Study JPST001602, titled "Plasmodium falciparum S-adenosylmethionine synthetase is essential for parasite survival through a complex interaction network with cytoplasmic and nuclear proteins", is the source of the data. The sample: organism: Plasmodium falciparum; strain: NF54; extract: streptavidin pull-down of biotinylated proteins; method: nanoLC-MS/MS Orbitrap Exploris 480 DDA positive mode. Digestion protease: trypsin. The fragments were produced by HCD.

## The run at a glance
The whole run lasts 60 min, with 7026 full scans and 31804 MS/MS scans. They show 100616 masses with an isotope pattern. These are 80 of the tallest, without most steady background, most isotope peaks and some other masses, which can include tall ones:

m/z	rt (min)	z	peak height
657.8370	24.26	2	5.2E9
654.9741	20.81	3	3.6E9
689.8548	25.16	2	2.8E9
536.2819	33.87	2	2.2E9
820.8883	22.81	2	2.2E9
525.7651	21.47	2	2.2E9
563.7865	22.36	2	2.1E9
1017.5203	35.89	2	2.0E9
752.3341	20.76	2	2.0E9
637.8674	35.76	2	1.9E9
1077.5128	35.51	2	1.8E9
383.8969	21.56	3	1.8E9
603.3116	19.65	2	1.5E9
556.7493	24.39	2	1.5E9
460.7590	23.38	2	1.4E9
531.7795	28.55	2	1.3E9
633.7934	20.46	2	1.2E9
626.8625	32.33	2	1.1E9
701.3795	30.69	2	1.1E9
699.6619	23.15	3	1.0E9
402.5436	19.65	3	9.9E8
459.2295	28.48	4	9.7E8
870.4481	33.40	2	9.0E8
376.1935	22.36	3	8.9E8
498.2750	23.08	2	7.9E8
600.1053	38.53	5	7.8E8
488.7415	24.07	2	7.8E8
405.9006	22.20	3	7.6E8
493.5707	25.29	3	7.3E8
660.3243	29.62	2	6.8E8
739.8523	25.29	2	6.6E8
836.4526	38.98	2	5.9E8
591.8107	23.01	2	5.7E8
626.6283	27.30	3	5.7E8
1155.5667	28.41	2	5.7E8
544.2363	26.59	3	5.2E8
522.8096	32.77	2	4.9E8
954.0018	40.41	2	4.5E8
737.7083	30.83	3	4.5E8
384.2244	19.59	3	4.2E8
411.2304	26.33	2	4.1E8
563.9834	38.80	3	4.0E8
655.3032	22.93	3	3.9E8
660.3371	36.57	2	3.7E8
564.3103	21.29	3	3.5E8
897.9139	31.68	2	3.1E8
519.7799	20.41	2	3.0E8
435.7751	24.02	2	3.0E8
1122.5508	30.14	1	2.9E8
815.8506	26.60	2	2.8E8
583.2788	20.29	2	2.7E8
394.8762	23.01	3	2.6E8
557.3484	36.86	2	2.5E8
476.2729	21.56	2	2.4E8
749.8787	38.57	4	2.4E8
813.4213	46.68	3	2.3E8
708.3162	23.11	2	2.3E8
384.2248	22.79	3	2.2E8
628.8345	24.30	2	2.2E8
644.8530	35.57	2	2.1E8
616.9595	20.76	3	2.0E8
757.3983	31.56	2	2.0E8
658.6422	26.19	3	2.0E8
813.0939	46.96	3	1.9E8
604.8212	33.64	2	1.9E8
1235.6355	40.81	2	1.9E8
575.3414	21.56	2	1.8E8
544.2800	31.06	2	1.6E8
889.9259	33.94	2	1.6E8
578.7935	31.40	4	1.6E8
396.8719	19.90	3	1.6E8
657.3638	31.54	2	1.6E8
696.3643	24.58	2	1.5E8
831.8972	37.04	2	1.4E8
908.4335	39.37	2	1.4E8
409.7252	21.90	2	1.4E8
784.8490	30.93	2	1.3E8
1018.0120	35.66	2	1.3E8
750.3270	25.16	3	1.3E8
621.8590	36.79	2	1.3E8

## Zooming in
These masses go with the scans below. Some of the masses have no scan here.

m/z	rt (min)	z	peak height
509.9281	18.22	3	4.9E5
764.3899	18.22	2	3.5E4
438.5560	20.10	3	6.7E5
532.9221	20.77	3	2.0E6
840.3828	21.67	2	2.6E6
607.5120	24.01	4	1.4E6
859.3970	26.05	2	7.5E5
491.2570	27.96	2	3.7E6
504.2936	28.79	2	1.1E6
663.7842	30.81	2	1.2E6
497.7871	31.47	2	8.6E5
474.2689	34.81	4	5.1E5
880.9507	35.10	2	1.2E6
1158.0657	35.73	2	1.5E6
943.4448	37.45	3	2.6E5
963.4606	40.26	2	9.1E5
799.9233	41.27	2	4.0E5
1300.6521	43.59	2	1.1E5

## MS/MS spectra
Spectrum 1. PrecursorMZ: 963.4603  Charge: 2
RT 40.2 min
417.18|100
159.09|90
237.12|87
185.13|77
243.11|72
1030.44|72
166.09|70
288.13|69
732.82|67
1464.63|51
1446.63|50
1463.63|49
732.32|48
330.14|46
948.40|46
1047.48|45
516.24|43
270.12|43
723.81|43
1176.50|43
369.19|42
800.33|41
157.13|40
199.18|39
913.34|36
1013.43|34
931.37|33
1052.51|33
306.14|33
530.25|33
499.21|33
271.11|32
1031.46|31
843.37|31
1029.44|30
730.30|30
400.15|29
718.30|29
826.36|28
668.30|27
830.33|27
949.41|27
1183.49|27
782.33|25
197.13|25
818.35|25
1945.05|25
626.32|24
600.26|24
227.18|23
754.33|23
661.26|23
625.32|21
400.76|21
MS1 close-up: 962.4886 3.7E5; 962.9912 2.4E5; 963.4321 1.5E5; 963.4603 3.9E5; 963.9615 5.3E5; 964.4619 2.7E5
Peak identities:
y(1) +F 166.09
y(2) +A 237.12
b(2) +WT 288.13
b(8) 948.40
b(13) 1463.63
b(2)-H2O 270.12
b(3)-H2O 369.19
b(7)-NH3 800.33
b(8)-NH3 931.37
b(9)-H2O 1029.44
b(9)-NH3 1030.44
int SNQ 330.14
int SSNQ 417.18
imm(W) 159.09
b(13) isotope 1464.63
Best candidate: WTVDNNSMVSSNQIIAF
Confidence: fairly high, 90%
Runners-up: none in contention

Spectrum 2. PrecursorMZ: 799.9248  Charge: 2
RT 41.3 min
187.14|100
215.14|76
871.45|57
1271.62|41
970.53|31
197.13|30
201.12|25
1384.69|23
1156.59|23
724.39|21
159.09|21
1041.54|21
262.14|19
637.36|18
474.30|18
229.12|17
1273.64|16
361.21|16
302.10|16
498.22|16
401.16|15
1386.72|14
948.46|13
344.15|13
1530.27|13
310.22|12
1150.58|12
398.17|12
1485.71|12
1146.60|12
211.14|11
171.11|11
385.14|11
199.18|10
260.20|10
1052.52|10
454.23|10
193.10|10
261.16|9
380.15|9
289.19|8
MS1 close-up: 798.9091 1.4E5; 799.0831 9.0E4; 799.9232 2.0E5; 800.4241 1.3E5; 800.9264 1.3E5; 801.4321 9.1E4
Peak identities:
y(2) +DK 262.14
y(3) +V 361.21
y(4) +I 474.30
y(5) +Y 637.36
y(6) +S 724.39
y(7) +F 871.45
y(8) +V 970.53
y(10) +DA 1156.59
y(11) +D 1271.62
y(12) +I 1384.69
b(2) +IT 215.14
b(2)-H2O 197.13
b(3)-H2O 310.22
a(2) 187.14
int AV 171.11
int ID-CO 201.12
int ID 229.12
int DDA 302.10
int IDD 344.15
int FSY 398.17
Best candidate: ITIDDAVFSYIVDK
Confidence: high, 99%
Runners-up: none in contention

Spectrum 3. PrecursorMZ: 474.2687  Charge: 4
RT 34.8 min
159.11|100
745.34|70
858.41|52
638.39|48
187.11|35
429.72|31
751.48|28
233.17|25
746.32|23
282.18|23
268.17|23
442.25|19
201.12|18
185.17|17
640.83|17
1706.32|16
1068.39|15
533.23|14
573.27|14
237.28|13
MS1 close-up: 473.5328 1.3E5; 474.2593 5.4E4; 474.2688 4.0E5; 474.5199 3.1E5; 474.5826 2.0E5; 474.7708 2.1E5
Peak identities:
y(4) 442.25
y(7) +GDM 745.34
y(8) +L 858.41
y(8)^2+ 429.72
b(6) 638.39
b(7) +I 751.48
y(2)-NH3 187.11
a(2) 201.12
int PIA 282.18
Best candidate: IDKPIAIVSVLGDMHTGK
Confidence: fairly high, 90%
Runners-up: none in contention

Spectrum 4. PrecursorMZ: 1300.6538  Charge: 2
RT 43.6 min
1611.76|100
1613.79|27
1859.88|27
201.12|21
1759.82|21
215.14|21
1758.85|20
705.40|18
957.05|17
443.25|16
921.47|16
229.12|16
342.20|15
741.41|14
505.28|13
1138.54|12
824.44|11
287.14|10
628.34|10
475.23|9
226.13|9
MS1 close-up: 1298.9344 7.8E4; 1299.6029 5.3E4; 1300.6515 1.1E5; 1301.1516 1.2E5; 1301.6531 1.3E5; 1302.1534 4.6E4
Peak identities:
y(4) 505.28
y(6) +SI 705.40
y(8) +TD 921.47
y(14) 1611.76
y(15) +F 1758.85
y(16) +T 1859.88
b(2) +DI 229.12
b(3) +L 342.20
b(4) +T 443.25
b(6) +GQ 628.34
b(7) +L 741.41
a(2) 201.12
int LT 215.14
int TGQ 287.14
Best candidate: DILTGQLTFPDYVTDTDSINLMK
Confidence: fairly high, 90%
Runners-up: none in contention

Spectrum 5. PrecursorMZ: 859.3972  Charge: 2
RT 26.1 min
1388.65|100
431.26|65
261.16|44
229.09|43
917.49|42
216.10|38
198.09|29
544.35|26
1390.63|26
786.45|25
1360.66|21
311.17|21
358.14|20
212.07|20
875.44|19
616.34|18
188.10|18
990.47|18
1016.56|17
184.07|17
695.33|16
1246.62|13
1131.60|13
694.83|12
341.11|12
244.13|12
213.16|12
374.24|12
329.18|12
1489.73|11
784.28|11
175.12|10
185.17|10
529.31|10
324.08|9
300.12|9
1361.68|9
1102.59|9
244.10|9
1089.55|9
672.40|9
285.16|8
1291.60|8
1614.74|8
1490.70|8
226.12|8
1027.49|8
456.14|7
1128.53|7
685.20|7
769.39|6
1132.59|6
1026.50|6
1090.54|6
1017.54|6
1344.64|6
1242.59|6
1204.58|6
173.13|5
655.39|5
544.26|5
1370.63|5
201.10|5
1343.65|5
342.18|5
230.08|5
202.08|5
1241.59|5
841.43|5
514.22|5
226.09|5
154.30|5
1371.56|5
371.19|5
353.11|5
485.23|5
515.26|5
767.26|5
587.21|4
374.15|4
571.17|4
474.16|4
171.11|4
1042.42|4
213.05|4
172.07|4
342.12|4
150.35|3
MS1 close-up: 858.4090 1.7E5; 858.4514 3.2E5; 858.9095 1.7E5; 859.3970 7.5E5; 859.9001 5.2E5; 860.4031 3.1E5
Peak identities:
y(2) +NK 261.16
y(3) +I 374.24
y(4) +G 431.26
y(5) +I 544.35
y(6) +Q 672.40
y(7) +N 786.45
y(8) +M 917.49
y(9) +V 1016.56
y(11) +DD 1246.62
y(12) +N 1360.66
b(2) +NN 229.09
b(3) +E 358.14
b(5) +ND 587.21
y(2)-NH3 244.13
b(2)-NH3 212.07
b(3)-NH3 341.11
b(6)-NH3 685.20
b(7)-NH3 784.28
a(2) 201.10
int GIN 285.16
int MNQ 374.15
Best candidate: NNENDDVMNQIGINK
Confidence: high, 99%
Runners-up: none in contention
Probable co-eluting peptide: NTIPSDVDC(+57.02)VSPSGIR (2+), giving y(1) 175.12, b(2) 216.10, b(3) 329.18, y(5) 529.31, y(6) 616.34, y(8) 875.44, y(9) 990.47, y(12) 1291.60, y(13) 1388.65

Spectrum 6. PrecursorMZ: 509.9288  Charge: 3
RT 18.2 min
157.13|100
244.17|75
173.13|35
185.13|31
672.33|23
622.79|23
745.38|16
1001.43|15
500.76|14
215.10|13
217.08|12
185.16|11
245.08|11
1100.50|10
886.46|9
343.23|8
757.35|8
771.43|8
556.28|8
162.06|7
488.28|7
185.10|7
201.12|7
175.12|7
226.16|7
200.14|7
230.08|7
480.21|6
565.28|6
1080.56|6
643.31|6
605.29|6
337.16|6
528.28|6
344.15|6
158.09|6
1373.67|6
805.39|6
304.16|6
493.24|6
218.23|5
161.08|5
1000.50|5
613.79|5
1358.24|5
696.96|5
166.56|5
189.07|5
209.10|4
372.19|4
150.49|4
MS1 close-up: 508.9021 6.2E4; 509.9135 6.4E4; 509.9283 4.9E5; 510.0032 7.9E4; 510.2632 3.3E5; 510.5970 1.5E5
Peak identities:
y(2) +PK 244.17
y(3) +V 343.23
y(7) 771.43
y(8) +N(+0.98) 886.46
y(9) +N 1000.50
y(9)^2+ 500.76
y(10)^2+ +E 565.28
y(11)^2+ +D 622.79
y(12)^2+ +V 672.33
b(2) +AL 185.13
b(5) +VDE 528.28
b(7) +NN(+0.98) 757.35
y(2)-H2O 226.16
y(10)-H2O^2+ 556.28
y(11)-H2O^2+ 613.79
a(2) 157.13
int VD 215.10
int DE-CO 217.08
int DE 245.08
int VDE 344.15
Best candidate: ALVDENN(+0.98)GENKVPK
Confidence: fairly high, 95%
Runners-up: none in contention

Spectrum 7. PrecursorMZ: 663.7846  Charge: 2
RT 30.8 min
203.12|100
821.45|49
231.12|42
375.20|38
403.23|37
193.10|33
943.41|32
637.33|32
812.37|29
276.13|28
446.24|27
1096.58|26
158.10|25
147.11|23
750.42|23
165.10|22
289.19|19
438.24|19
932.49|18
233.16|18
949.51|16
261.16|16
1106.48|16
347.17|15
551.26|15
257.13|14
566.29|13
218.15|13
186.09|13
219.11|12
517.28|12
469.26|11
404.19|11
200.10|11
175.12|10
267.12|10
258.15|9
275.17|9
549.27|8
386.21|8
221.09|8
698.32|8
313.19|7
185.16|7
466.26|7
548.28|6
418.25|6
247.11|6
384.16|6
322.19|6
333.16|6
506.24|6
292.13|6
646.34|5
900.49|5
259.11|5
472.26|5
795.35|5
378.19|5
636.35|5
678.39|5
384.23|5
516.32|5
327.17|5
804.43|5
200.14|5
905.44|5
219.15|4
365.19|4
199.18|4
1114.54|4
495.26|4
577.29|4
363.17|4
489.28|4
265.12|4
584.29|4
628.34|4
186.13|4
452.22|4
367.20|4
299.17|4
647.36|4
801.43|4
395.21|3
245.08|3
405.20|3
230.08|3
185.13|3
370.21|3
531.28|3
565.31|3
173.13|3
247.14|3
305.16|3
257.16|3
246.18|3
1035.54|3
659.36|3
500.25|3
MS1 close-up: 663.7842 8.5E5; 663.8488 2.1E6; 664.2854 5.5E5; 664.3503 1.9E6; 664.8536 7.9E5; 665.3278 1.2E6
Peak identities:
y(1) +R 175.12
y(2) +F 322.19
y(3) +F 469.26
y(4) +D 584.29
y(5) +N 698.32
y(6) +N 812.37
y(7) +M 943.41
y(8) +Y 1106.48
b(2) +GY 221.09
b(3) +Y 384.16
y(2)-NH3 305.16
y(6)-NH3 795.35
a(2) 193.10
Best candidate: GYYMNNDFFR
Confidence: fairly high, 90%
Runners-up: none in contention

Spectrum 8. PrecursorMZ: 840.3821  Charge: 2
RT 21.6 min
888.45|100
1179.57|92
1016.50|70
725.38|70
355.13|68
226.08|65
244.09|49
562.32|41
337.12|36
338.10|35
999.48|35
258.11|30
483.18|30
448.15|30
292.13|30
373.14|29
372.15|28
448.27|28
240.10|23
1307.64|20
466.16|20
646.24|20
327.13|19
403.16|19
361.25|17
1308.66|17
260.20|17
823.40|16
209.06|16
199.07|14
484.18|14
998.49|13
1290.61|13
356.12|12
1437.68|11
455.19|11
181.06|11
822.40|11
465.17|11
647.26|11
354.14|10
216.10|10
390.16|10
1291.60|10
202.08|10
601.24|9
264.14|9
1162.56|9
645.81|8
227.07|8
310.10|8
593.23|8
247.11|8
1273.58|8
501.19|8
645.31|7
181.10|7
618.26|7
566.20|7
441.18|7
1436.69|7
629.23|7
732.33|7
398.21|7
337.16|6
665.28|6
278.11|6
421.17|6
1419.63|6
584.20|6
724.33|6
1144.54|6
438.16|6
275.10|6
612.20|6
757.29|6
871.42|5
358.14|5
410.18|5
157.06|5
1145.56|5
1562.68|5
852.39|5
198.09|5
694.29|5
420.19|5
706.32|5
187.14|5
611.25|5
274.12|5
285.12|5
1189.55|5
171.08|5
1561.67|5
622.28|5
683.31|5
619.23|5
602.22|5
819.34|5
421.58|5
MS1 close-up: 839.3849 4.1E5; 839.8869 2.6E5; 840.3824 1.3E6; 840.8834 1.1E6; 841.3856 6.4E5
Peak identities:
y(2) +IK 260.20
y(3) +T 361.25
y(4) +S 448.27
y(5) +N 562.32
y(6) +Y 725.38
y(7) +Y 888.45
y(8) +Q 1016.50
y(9) +Y 1179.57
y(10) +Q 1307.64
y(11) +E 1436.69
b(2) +EN 244.09
b(3) +E 373.14
b(4) +Q 501.19
y(7)-NH3 871.42
y(8)-H2O 998.49
y(8)-NH3 999.48
y(9)-NH3 1162.56
y(10)-NH3 1290.61
y(10)-H2O^2+ 645.31
y(10)-NH3^2+ 645.81
y(11)-NH3 1419.63
b(2)-H2O 226.08
b(2)-NH3 227.07
b(3)-H2O 355.13
b(4)-H2O 483.18
b(5)-H2O 646.24
a(2) 216.10
int NS 202.08
int EQ-H2O 240.10
int EQ 258.11
int QY-CO 264.14
int YN 278.11
int QY 292.13
int NEQ-H2O 354.14
int NEQ 372.15
int EQY-H2O 403.16
int QYQ 420.19
int EQY 421.17
int YYN 441.18
int YQY 455.19
int YQYY 618.26
y(11) isotope 1437.68
Best candidate: ENEQYQYYNSTIK
Confidence: high, 99%
Runners-up: none in contention

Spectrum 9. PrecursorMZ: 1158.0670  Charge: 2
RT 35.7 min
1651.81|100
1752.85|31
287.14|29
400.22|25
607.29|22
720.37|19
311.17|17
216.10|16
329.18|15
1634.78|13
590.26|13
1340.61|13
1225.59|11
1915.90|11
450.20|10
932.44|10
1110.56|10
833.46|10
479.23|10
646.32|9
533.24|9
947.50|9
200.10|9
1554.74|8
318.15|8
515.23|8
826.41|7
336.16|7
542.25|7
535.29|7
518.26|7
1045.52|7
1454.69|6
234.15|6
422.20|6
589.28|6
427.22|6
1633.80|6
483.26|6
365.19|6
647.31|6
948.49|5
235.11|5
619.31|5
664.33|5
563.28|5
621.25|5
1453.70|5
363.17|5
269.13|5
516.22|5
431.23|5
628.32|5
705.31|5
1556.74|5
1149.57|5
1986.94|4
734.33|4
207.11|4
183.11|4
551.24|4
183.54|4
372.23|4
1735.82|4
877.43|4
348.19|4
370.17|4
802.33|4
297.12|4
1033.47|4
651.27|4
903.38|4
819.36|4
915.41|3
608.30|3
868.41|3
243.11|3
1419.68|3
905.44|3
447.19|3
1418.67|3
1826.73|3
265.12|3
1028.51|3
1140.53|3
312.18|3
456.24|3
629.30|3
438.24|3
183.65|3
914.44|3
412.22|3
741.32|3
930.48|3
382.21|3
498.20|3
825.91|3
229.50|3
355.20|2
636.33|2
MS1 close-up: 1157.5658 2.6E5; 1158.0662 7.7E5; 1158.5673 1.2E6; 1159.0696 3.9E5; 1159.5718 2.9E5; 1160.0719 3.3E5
Peak identities:
y(2) +SK 234.15
y(3) +M 365.19
y(4) +N 479.23
y(5) +Q 607.29
y(6) +I 720.37
y(7) +L 833.46
y(8) +N 947.50
y(9) +Y 1110.56
y(10) +D 1225.59
y(11) +D 1340.61
y(12) +L 1453.70
y(13) +T 1554.74
y(14) +P 1651.81
y(14)^2+ 826.41
y(15) +T 1752.85
y(16) +Y 1915.90
y(17) +A 1986.94
b(3) +ISQ 329.18
b(4) +A 400.22
b(5) +Y 563.28
b(6) +T 664.33
y(5)-H2O 589.28
y(5)-NH3 590.26
y(8)-NH3 930.48
y(14)-H2O 1633.80
y(14)-NH3 1634.78
y(15)-NH3 1735.82
y(15)-NH3^2+ 868.41
b(2)-H2O 183.11
b(3)-H2O 311.17
b(4)-H2O 382.21
b(6)-H2O 646.32
b(6)-NH3 647.31
a(5) 535.29
parent-NH3^2+ 1149.57
int QA 200.10
int AY-CO 207.11
int SQ 216.10
int AY 235.11
int QN 243.11
int YT 265.12
int SQA-H2O 269.13
int SQA 287.14
int AYT-H2O 318.15
int AYT 336.16
int QAY 363.17
int PTLD 427.22
int SQAY 450.20
int PTLDDY 705.31
y(12) isotope 1454.69
Best candidate: ISQAYTPTLDDYNLIQNMSK
Confidence: high, 99%
Runners-up: none in contention

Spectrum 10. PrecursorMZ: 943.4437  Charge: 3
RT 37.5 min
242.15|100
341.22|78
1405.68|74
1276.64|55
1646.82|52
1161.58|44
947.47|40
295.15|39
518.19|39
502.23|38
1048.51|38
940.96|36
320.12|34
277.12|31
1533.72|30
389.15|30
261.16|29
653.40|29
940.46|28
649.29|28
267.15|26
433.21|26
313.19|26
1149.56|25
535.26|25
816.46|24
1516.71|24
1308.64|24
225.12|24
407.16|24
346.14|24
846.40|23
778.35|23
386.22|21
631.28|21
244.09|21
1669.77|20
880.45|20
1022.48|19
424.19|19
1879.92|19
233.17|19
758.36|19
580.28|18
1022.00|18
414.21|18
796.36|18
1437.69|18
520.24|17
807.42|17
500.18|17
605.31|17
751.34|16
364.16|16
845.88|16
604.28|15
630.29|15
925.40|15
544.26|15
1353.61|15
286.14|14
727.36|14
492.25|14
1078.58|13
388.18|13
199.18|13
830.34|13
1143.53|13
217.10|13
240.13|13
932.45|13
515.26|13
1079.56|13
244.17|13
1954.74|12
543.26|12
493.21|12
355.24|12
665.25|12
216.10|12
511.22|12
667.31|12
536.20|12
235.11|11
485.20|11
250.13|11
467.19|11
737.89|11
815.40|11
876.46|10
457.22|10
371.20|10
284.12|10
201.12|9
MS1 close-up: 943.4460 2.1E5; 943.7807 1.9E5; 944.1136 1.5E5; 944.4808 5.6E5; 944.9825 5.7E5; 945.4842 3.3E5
Peak identities:
y(2) +PK 244.17
y(3) +P 341.22
y(6) +PSK 653.40
y(7) +Y 816.46
y(10) +TED 1161.58
y(11) +F 1308.64
y(12) +E 1437.69
y(14) +TM 1669.77
y(16) +PL 1879.92
y(16)^2+ 940.46
y(17)^2+ +Y 1022.00
y(20)^2+ +GGE 1143.53
b(4) 414.21
b(5) +E 543.26
a(4) 386.22
a(5) 515.26
y(16)^2+ isotope 940.96
Best candidate: GGLWEGGEYPLTMEFTEDYPSKPPK
Confidence: high, 99%
Runners-up: none in contention

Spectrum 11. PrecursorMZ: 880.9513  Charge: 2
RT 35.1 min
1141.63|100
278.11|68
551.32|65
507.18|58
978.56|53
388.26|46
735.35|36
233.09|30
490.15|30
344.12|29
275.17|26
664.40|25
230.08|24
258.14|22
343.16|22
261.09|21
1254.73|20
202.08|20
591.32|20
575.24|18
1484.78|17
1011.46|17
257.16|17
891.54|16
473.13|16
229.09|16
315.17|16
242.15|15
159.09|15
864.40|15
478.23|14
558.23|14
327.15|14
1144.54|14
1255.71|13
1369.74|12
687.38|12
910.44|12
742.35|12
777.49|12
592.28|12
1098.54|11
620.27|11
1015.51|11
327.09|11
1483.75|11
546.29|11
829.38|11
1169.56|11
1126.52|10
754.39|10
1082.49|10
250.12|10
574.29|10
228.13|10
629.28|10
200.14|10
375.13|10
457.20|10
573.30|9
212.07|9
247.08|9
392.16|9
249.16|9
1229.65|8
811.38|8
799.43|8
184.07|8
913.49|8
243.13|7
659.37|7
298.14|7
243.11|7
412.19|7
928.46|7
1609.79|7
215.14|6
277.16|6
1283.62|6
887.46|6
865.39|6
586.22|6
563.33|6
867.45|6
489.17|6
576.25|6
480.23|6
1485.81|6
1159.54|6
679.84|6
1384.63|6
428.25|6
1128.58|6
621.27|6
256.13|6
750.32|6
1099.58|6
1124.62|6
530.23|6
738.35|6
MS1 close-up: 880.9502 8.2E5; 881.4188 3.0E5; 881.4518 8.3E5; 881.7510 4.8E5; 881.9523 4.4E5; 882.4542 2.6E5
Peak identities:
y(2) +QK 275.17
y(3) +L 388.26
y(4) +Y 551.32
y(5) +L 664.40
y(6) +L 777.49
y(7) +N 891.54
y(8) +S 978.56
y(9) +Y 1141.63
y(10) +I 1254.73
y(11) +D 1369.74
y(13)^2+ +NN 799.43
b(2) +YN 278.11
b(3) +N 392.16
b(4) +D 507.18
b(5) +I 620.27
y(2)-H2O 257.16
y(2)-NH3 258.14
y(9)-NH3 1124.62
b(2)-NH3 261.09
b(3)-NH3 375.13
b(4)-H2O 489.17
b(4)-NH3 490.15
a(2) 250.12
a(5) 592.28
int SN-H2O 184.07
int NL-CO 200.14
int SN 202.08
int NL 228.13
int NN 229.09
int ND 230.08
int LQ 242.15
int IY-CO 249.16
int IY 277.16
int SNL 315.17
int NDI 343.16
int NND 344.12
int SNLL 428.25
int NNDI 457.20
int IYSN 478.23
Best candidate: YNNDIYSNLLYLQK
Confidence: high, 99%
Runners-up: none in contention

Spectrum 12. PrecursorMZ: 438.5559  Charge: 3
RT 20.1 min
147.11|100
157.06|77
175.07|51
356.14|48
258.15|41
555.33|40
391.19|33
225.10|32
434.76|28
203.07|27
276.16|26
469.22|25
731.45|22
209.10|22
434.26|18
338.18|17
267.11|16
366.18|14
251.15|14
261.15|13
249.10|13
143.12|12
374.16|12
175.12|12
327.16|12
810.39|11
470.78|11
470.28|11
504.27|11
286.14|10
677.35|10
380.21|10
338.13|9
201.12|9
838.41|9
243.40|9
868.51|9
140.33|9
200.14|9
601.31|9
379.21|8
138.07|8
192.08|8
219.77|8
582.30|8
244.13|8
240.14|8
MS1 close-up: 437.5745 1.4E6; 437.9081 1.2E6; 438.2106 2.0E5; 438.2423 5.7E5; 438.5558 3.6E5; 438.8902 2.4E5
Peak identities:
y(1) +K 147.11
y(2) +E 276.16
y(3) +D 391.19
y(4) +I 504.27
b(3) +MSH 356.14
b(4) +I 469.22
b(5) +I 582.30
b(7) +NN 810.39
y(2)-H2O 258.15
y(3)-NH3 374.16
b(3)-H2O 338.13
int SHI 338.18
Best candidate: MSHIINNIDEK
Confidence: high, 99%
Runners-up: none in contention

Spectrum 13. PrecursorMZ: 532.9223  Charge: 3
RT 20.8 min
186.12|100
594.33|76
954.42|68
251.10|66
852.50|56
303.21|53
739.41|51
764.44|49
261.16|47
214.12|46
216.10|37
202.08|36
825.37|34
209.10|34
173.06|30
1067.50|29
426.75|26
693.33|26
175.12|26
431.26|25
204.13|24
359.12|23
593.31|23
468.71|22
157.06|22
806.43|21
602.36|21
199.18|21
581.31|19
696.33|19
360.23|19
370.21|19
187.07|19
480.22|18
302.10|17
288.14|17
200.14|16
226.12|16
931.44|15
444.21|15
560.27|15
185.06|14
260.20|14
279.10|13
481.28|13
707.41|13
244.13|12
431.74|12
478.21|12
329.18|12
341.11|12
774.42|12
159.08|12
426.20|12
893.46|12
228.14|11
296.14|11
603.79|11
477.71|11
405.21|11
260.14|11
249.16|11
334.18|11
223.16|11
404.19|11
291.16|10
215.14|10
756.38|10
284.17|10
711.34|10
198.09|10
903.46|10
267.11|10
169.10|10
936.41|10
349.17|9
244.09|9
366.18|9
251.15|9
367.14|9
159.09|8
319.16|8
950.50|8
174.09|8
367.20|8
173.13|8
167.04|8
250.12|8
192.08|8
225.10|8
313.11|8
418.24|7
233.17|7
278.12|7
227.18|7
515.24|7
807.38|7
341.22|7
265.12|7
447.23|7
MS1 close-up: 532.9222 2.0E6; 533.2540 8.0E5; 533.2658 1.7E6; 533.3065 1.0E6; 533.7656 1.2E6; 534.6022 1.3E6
Peak identities:
y(1) +R 175.12
y(2) +K 303.21
y(3) +D 418.24
y(4) +Y 581.31
y(4)^2+ 291.16
y(5) +D 696.33
y(6) +E 825.37
y(7) +E 954.42
y(7)^2+ 477.71
y(8) +I 1067.50
b(2) +SN 202.08
y(6)-H2O^2+ 404.19
y(7)-H2O 936.41
y(7)-H2O^2+ 468.71
b(2)-NH3 185.06
a(2) 174.09
y(7)^2+ isotope 478.21
Best candidate: SNTNLIEEDYDKR
Confidence: high, 99%
Runners-up: none in contention

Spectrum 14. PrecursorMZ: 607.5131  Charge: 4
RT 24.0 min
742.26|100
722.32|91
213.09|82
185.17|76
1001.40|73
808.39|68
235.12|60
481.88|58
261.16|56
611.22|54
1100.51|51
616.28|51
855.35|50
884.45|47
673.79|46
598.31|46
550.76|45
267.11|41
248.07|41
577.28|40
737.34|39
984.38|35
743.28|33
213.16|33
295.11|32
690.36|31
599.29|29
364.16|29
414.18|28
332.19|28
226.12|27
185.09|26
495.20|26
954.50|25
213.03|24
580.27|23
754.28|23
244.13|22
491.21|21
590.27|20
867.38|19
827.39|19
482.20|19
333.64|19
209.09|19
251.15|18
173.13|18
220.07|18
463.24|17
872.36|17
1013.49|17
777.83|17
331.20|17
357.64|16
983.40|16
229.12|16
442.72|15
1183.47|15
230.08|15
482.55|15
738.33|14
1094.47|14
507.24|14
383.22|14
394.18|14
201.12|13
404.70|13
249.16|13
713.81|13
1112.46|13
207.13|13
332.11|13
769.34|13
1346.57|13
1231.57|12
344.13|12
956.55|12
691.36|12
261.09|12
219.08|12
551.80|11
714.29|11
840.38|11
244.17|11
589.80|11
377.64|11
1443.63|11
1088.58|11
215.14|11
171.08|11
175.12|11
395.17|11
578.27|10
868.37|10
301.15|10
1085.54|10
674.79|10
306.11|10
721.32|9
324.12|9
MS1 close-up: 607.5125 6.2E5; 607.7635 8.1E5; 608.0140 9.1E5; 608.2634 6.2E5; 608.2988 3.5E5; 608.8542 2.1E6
Peak identities:
y(2) +NK 261.16
y(3) +A 332.19
y(4) +M 463.24
y(5) +N 577.28
y(6) +I 690.36
y(8) +GH 884.45
y(8)^2+ 442.72
y(9) +E 1013.49
y(9)^2+ 507.24
y(10) +S 1100.51
y(10)^2+ 550.76
y(11) +M 1231.57
y(11)^2+ 616.28
y(12) +D 1346.57
y(12)^2+ 673.79
y(13) +P 1443.63
y(13)^2+ 722.32
y(13)^3+ 481.88
b(2) +SC(+57.02) 248.07
b(5) +PHE 611.22
b(5)^2+ 306.11
b(6) +M 742.26
b(7) +I 855.35
b(8) +E 984.38
y(2)-NH3 244.13
y(13)-NH3^2+ 713.81
y(14)-H2O^2+ 777.83
a(2) 220.07
int PDM 344.13
int PHE 364.16
int PHEM 495.20
Best candidate: SC(+57.02)PHEMIEPDMSEGHINMANK
Confidence: high, 99%
Runners-up: none in contention

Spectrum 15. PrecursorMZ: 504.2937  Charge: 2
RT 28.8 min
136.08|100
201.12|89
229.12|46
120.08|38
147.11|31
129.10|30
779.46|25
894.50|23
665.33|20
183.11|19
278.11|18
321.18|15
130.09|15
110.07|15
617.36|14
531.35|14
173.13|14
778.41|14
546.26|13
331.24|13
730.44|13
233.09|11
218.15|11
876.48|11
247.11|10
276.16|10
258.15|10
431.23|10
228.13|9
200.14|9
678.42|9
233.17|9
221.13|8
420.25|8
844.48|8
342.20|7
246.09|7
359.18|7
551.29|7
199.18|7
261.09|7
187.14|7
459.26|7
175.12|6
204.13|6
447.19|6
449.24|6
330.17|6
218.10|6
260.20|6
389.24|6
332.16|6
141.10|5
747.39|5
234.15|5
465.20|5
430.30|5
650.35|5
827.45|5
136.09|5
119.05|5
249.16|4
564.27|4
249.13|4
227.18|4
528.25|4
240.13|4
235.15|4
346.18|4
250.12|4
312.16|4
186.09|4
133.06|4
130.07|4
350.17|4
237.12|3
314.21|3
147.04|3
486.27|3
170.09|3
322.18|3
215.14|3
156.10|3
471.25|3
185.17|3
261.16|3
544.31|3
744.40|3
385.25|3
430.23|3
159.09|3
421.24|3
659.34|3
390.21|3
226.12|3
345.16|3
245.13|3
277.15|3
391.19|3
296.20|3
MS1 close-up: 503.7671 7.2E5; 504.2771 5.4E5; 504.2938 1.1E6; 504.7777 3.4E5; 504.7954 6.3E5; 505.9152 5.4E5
Peak identities:
y(1) +K 147.11
y(2) +A 218.15
y(3) +I 331.24
y(4) +V 430.30
y(5) +T 531.35
y(6) +F 678.42
y(7) +T 779.46
y(8) +D 894.50
b(2) +ID 229.12
b(3) +T 330.17
y(1)-H2O 129.10
y(1)-NH3 130.09
y(2)-H2O 200.14
y(3)-NH3 314.21
y(8)-H2O 876.48
b(3)-H2O 312.16
b(6)-H2O 659.34
a(2) 201.12
int TFT-H2O 332.16
int TFT 350.17
int TFTV 449.24
int DTFT 465.20
imm(F) 120.08
Best candidate: IDTFTVIAK
Confidence: high, 99%
Runners-up: none in contention

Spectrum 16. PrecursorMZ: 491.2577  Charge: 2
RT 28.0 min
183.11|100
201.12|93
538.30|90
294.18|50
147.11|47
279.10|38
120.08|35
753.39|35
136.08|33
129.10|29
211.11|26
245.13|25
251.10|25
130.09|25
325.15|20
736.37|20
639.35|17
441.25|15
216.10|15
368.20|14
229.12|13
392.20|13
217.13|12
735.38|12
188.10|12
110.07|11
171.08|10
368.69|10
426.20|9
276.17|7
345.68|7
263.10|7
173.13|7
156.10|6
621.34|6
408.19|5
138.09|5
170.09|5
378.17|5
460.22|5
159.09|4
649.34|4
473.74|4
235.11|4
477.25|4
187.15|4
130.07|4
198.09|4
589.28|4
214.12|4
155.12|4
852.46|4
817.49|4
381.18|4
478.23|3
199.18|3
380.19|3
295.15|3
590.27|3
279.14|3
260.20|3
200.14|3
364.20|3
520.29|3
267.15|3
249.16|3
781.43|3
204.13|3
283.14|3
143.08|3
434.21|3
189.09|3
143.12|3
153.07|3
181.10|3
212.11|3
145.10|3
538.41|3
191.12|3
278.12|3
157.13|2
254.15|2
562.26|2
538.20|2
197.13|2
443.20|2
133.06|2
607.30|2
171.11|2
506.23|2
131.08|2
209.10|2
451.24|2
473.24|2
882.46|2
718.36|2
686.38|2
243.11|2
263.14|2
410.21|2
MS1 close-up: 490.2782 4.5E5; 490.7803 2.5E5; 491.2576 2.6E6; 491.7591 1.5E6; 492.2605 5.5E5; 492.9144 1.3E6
Peak identities:
y(1) +K 147.11
y(2) +F 294.18
y(3) +F 441.25
y(4) +P 538.30
y(5) +T 639.35
y(6) +N 753.39
y(7) +V 852.46
b(2) +EV 229.12
y(1)-H2O 129.10
y(1)-NH3 130.09
y(2)-H2O 276.17
y(4)-H2O 520.29
y(5)-H2O 621.34
y(6)-H2O 735.38
y(6)-NH3 736.37
y(6)-H2O^2+ 368.20
y(6)-NH3^2+ 368.69
b(2)-H2O 211.11
b(3)-H2O 325.15
b(4)-H2O 426.20
a(2) 201.12
int NT-CO 188.10
int NT-H2O 198.09
int VN 214.12
int NT 216.10
int PF-CO 217.13
int PF 245.13
int FF-CO 267.15
int FF 295.15
int PFF 392.20
int NTPF 460.22
imm(F) 120.08
Best candidate: EVNTPFFK
Confidence: high, 99%
Runners-up: none in contention

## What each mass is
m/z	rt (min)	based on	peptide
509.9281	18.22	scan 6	ALVDENN(+0.98)GENKVPK
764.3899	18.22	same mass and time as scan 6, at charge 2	ALVDENN(+0.98)GENKVPK
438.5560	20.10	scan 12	MSHIINNIDEK
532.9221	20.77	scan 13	SNTNLIEEDYDKR
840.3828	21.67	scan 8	ENEQYQYYNSTIK
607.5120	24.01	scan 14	SC(+57.02)PHEMIEPDMSEGHINMANK
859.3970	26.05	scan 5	NNENDDVMNQIGINK
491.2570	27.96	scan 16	EVNTPFFK
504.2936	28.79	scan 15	IDTFTVIAK
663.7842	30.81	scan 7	GYYMNNDFFR
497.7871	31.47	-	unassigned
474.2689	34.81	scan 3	IDKPIAIVSVLGDMHTGK
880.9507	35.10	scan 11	YNNDIYSNLLYLQK
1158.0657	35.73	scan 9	ISQAYTPTLDDYNLIQNMSK
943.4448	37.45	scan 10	GGLWEGGEYPLTMEFTEDYPSKPPK
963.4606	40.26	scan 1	WTVDNNSMVSSNQIIAF
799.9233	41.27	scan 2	ITIDDAVFSYIVDK
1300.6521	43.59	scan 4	DILTGQLTFPDYVTDTDSINLMK